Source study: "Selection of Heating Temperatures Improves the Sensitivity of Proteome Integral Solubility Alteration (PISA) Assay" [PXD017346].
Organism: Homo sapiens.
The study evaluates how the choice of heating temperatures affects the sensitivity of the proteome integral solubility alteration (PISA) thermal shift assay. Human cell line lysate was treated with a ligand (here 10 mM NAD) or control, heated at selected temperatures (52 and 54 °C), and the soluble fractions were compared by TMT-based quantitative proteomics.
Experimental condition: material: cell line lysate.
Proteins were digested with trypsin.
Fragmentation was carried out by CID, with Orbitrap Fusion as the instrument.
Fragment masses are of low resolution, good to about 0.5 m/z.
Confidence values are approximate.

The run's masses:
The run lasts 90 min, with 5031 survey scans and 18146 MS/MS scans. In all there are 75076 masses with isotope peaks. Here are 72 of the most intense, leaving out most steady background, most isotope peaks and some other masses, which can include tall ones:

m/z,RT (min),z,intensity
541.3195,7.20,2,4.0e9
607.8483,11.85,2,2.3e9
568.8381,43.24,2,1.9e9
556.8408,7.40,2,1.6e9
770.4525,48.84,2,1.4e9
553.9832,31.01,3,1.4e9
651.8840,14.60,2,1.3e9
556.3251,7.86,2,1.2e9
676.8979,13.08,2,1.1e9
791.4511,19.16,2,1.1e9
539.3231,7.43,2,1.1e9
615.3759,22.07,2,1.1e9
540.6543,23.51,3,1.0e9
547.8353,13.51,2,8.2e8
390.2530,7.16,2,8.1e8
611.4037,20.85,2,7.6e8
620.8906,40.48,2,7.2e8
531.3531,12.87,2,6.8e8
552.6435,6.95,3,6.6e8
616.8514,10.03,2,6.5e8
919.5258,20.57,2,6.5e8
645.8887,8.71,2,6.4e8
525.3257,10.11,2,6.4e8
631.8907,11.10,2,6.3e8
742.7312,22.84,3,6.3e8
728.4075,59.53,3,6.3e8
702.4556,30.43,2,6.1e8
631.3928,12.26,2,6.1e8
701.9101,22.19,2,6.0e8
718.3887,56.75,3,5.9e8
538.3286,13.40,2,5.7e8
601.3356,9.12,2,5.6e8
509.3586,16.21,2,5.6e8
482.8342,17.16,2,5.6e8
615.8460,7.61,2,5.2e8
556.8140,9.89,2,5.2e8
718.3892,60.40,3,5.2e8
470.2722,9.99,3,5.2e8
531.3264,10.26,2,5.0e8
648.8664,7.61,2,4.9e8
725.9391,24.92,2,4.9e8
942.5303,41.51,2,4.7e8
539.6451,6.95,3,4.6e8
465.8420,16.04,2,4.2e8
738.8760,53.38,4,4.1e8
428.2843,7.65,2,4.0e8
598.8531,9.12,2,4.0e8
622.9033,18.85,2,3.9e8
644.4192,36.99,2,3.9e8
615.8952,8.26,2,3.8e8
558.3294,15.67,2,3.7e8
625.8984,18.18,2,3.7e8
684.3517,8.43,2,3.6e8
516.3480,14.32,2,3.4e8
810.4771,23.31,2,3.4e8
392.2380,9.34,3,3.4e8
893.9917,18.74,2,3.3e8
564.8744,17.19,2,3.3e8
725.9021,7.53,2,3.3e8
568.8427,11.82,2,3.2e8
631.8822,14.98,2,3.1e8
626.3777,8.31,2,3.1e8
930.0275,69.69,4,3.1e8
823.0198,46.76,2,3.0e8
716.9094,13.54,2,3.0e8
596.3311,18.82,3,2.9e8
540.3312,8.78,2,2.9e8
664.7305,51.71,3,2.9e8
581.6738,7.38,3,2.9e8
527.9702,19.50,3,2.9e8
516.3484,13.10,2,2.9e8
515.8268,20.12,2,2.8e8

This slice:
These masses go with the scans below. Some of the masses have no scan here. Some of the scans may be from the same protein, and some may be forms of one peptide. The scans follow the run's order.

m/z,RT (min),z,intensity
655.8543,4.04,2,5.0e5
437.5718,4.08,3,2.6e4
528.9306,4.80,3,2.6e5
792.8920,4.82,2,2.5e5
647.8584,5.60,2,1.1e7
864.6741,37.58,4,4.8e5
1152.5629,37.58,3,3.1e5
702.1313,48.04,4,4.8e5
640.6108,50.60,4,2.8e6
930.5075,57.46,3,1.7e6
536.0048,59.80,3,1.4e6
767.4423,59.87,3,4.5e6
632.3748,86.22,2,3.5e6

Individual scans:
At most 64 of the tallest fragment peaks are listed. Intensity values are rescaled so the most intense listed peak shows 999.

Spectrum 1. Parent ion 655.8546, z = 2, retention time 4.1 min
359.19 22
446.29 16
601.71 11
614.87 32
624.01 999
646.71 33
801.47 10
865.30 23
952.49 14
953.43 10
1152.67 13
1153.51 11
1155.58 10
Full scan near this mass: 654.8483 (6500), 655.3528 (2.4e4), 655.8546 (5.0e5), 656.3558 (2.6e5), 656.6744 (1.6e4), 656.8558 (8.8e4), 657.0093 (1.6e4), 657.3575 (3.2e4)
Proposed peptide: (+229.16)-ESPSGTM(+15.99)K(+229.16) - high, 85%; else (+229.16)-ESSC(+57.02)EIK(+229.16) - very low, 5%
What each peak is under the best match: y3 = 624.01, y6 = 865.30, b2 = 446.29, precursor-H2O++ = 646.71

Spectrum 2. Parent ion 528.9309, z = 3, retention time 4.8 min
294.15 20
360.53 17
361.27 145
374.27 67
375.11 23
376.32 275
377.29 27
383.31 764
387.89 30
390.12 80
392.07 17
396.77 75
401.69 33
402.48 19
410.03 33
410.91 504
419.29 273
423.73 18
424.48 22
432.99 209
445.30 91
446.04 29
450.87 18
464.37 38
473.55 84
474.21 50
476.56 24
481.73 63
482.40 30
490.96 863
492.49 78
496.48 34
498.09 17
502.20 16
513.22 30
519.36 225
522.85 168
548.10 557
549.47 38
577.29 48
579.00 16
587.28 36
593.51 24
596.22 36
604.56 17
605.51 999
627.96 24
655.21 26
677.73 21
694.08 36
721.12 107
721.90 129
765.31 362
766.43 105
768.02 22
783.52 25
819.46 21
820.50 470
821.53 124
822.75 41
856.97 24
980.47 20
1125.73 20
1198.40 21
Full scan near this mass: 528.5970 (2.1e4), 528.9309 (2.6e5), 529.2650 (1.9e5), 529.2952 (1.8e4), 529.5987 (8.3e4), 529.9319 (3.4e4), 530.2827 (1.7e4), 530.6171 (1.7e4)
Proposed peptide: (+229.16)-SM(+15.99)EQVC(+57.02)GGDK(+229.16) - very high, 99%
What each peak is: y1 = 376.32, y5 = 765.31, y5++ = 383.31, y6++ = 432.99, b2 = 464.37, b4 = 721.12, b4++ = 361.27, b5 = 820.50, b5++ = 410.91, b6 = 980.47, b7++ = 519.36, y2-NH3 = 474.21, y4-H2O = 587.28, b5-H2O++ = 401.69, b6-H2O++ = 481.73, b9-H2O++ = 596.22, b6++ or y2 = 490.96, y3 or b8++ = 548.10, b9++ or y4 = 605.51, precursor-H2O+++ = 522.85, y1 isotope = 377.29, y5 isotope = 766.43, b5 isotope = 821.53

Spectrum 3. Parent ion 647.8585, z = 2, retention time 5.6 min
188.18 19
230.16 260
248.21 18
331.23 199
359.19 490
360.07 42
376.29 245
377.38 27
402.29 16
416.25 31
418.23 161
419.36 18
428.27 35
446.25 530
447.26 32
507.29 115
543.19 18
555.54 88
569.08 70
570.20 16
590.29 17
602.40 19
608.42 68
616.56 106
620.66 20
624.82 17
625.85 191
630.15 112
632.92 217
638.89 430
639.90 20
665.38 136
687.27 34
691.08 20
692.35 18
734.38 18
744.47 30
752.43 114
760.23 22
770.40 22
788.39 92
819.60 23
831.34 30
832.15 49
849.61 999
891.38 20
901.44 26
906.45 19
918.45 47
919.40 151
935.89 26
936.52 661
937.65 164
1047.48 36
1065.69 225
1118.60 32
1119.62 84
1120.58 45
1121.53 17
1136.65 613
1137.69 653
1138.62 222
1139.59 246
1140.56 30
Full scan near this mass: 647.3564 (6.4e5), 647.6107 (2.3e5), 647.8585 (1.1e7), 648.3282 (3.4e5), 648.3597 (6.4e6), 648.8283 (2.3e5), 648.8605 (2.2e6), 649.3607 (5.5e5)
Relative to scan 1, this peptide measures about 15.99 Da lighter. The peaks in common include scan 1's b2. Moved by the same mass: that scan's y3 to 608.42, y6 to 849.61.
Proposed peptide: (+229.16)-ESPSGTMK(+229.16) - very high, 99%
What each peak is: y1 = 376.29, y2 = 507.29, y3 = 608.42, y4 = 665.38, y5 = 752.43, y6 = 849.61, y7 = 936.52, b1 = 359.19, b2 = 446.25, b5 = 687.27, b6 = 788.39, b7 = 919.40, y5-H2O = 734.38, y6-H2O++ = 416.25, y7-H2O = 918.45, b2-H2O = 428.27, b6-H2O = 770.40, b7-H2O = 901.44, a1 = 331.23, a2 = 418.23, a7 = 891.38, precursor-H2O++ = 638.89, b1 isotope = 360.07, y1 isotope = 377.38, b2 isotope = 447.26, y7 isotope = 937.65

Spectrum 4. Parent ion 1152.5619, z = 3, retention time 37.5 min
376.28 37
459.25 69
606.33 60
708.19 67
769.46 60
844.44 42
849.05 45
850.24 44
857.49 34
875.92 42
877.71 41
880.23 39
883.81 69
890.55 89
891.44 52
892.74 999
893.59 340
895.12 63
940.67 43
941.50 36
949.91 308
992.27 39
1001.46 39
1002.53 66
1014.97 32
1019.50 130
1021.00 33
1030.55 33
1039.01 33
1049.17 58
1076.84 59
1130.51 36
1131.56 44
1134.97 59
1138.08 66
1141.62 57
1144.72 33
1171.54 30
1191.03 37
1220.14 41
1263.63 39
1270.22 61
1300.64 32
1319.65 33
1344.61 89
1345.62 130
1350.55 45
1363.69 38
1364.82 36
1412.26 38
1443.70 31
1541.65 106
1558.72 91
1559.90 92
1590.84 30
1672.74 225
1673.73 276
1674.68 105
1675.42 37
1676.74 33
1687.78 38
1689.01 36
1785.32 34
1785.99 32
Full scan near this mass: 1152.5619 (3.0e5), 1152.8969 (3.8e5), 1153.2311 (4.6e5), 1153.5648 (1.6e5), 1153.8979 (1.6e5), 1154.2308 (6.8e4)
Proposed peptide: (+229.16)-NDFYSYEPPSENPPPETGESVC(+57.02)LQLK(+229.16) - high, 90%
What each peak is: y1 = 376.28, y5 = 890.55, y14++ = 892.74, y15++ = 949.91, y21++ = 1300.64, y22++ = 1344.61, b2 = 459.25, b3 = 606.33, b4 = 769.46, b6 = 1019.50, b11 = 1558.72, b12 = 1672.74, y10-H2O = 1345.62, b6-H2O = 1001.46, b6-NH3 = 1002.53, b7-H2O = 1130.51, b7-NH3 = 1131.56, b11-NH3 = 1541.65, y5 isotope = 891.44, b11 isotope = 1559.90, b12 isotope = 1673.73

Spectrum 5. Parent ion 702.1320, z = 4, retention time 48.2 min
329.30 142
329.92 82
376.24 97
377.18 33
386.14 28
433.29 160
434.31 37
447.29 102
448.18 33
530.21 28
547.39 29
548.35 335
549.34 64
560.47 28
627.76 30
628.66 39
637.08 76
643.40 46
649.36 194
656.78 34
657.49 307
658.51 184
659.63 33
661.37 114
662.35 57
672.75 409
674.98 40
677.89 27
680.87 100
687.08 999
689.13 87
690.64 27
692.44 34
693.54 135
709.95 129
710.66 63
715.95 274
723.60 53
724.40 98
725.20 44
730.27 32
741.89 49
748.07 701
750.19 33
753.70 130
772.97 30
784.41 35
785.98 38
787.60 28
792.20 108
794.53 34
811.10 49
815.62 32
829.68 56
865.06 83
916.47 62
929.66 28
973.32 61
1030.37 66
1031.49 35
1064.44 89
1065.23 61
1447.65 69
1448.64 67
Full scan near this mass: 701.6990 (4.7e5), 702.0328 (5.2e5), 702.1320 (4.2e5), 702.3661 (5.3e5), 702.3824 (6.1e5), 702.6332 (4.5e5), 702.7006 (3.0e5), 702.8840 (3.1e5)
Proposed peptide: (+229.16)-IQIM(+15.99)HAFSVAPFDQNLSIDGK(+229.16) - very high, 99%
What each peak is: y1 = 376.24, y2 = 433.29, y3 = 548.35, y4 = 661.37, b10++ = 672.75, b12++ = 794.53, y3-H2O = 530.21, y4-H2O = 643.40, b17-H2O++ or b17-NH3++ = 1064.44, y1 isotope = 377.18, y2 isotope = 434.31, y3 isotope = 549.34, y4 isotope = 662.35

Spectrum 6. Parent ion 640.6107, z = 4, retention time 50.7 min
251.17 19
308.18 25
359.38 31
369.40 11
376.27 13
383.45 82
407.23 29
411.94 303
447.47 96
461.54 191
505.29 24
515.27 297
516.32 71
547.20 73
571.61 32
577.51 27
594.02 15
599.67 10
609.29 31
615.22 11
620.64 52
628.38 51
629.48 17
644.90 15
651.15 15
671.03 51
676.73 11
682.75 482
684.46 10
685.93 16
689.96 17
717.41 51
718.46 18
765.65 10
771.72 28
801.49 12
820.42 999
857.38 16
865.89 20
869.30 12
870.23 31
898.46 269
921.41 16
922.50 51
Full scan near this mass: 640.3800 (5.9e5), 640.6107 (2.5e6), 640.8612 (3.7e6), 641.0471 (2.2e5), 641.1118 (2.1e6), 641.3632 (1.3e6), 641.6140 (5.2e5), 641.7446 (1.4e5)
Proposed peptide: no reliable match

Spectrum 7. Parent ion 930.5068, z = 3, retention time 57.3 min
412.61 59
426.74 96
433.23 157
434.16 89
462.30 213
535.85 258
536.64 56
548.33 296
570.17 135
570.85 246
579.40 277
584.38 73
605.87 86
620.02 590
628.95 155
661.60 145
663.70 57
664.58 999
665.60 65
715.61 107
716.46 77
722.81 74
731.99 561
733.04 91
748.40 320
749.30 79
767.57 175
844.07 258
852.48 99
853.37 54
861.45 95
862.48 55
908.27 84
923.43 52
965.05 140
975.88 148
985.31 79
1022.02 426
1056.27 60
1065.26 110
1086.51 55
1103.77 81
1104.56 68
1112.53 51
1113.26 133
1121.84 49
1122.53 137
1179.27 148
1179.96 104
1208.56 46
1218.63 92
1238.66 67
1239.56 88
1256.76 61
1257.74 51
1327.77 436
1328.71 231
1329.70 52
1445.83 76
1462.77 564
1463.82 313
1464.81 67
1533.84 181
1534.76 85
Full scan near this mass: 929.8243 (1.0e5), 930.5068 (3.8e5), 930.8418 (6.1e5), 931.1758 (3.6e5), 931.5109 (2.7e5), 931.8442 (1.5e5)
Compared with scan 5, this peptide measures about 16.00 Da lighter. Recurring here: scan 5's y2 and y3. Shifted by that mass, divided by the ion's charge: scan 5's b10++ to 664.58.
Proposed peptide: (+229.16)-IQIMHAFSVAPFDQNLSIDGK(+229.16) - very high, 99%
What each peak is: y2 = 433.23, y3 = 548.33, y5 = 748.40, y6 = 861.45, y9 = 1218.63, y11 = 1462.77, y11++ = 731.99, y12 = 1533.84, y12++ = 767.57, b3 = 584.38, b5 = 852.48, b5++ = 426.74, b6 = 923.43, b6++ = 462.30, b7++ = 535.85, b8++ = 579.40, b9 = 1256.76, b9++ = 628.95, b10 = 1327.77, b10++ = 664.58, b13++ = 844.07, b14++ = 908.27, b15++ = 965.05, b16++ = 1022.02, b17++ = 1065.26, b18++ = 1121.84, b19++ = 1179.27, y11-NH3 = 1445.83, y11-H2O++ = 722.81, b9-H2O = 1238.66, b17-H2O++ = 1056.27, b18-H2O++ = 1112.53, y18++ or y8 = 1103.77, y5 isotope = 749.30, b5 isotope = 853.37, y6 isotope = 862.48, b9 isotope = 1257.74, b10 isotope = 1328.71, y11 isotope = 1463.82, y12 isotope = 1534.76

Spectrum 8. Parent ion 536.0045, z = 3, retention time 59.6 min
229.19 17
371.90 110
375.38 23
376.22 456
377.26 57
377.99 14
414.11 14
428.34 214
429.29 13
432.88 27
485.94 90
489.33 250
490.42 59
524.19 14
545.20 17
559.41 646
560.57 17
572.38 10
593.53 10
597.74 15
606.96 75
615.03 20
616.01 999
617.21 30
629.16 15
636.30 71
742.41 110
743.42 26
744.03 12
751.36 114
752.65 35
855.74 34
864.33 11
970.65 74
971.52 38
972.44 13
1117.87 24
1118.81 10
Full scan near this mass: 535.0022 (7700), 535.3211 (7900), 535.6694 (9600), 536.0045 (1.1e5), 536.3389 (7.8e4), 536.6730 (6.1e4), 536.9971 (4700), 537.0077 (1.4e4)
Proposed peptide: (+229.16)-TIQGLIDFIK(+229.16) - very high, 99%
What each peak is: y1 = 376.22, y2 = 489.33, y3 = 636.30, y4 = 751.36, y5++ = 432.88, b5 = 742.41, b5++ = 371.90, b6 = 855.74, b6++ = 428.34, b7 = 970.65, b7++ = 485.94, b8++ = 559.41, b9++ = 616.01, b9-H2O++ = 606.96, y1 isotope = 377.26, y2 isotope = 490.42, b5 isotope = 743.42, b7 isotope = 971.52

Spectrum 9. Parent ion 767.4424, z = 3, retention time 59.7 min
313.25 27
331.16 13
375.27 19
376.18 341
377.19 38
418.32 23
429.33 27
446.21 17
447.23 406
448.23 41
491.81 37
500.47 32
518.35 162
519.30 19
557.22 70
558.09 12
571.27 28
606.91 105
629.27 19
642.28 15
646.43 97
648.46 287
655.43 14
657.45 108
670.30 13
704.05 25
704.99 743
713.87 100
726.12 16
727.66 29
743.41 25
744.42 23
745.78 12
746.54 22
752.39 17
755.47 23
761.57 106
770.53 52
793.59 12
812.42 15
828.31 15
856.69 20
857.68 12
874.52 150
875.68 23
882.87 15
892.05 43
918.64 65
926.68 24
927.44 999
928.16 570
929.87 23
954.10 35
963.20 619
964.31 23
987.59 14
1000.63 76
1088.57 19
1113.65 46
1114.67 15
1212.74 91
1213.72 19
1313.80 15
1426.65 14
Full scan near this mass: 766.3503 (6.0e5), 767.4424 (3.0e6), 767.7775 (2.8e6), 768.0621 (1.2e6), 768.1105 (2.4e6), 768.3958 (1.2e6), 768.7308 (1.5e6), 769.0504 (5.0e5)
Proposed peptide: (+229.16)-TSPPDSSVIVTLLDQAAK(+229.16) - very high, 99%
What each peak is: y1 = 376.18, y2 = 447.23, y3 = 518.35, y4 = 646.43, y6 = 874.52, b2 = 418.32, b8 = 1000.63, b9 = 1113.65, b9++ = 557.22, b10 = 1212.74, b10++ = 606.91, b11++ = 657.45, b12++ = 713.87, b13++ = 770.53, b15++ = 892.05, b16++ = 927.44, b17++ = 963.20, y2-H2O = 429.33, y3-H2O = 500.47, y5-H2O = 743.41, b11-H2O++ = 648.46, b12-H2O++ = 704.99, b16-H2O++ = 918.64, b17-H2O++ = 954.10, y1 isotope = 377.19, y2 isotope = 448.23, y3 isotope = 519.30, y6 isotope = 875.68, b9 isotope = 1114.67, b10 isotope = 1213.72

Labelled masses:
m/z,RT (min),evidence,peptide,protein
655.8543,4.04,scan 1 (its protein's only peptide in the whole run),(+229.16)-ESPSGTM(+15.99)K(+229.16),APEH (rests on one peptide)
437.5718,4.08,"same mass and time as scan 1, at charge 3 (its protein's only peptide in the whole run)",(+229.16)-ESPSGTM(+15.99)K(+229.16),APEH (rests on one peptide)
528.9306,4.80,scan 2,(+229.16)-SM(+15.99)EQVC(+57.02)GGDK(+229.16),ATL2
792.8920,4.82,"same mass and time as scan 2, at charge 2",(+229.16)-SM(+15.99)EQVC(+57.02)GGDK(+229.16),ATL2
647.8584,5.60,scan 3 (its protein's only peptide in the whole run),(+229.16)-ESPSGTMK(+229.16),APEH (rests on one peptide)
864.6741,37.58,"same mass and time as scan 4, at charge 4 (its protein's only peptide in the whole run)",(+229.16)-NDFYSYEPPSENPPPETGESVC(+57.02)LQLK(+229.16),PDCD2 (rests on one peptide)
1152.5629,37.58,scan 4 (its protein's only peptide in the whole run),(+229.16)-NDFYSYEPPSENPPPETGESVC(+57.02)LQLK(+229.16),PDCD2 (rests on one peptide)
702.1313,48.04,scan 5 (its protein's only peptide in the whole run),(+229.16)-IQIM(+15.99)HAFSVAPFDQNLSIDGK(+229.16),USP48 (rests on one peptide)
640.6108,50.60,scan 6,not assigned,-
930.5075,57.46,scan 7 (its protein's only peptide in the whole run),(+229.16)-IQIMHAFSVAPFDQNLSIDGK(+229.16),USP48 (rests on one peptide)
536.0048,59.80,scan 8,(+229.16)-TIQGLIDFIK(+229.16),ATG12
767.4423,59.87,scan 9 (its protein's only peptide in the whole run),(+229.16)-TSPPDSSVIVTLLDQAAK(+229.16),SIRT1 (rests on one peptide)
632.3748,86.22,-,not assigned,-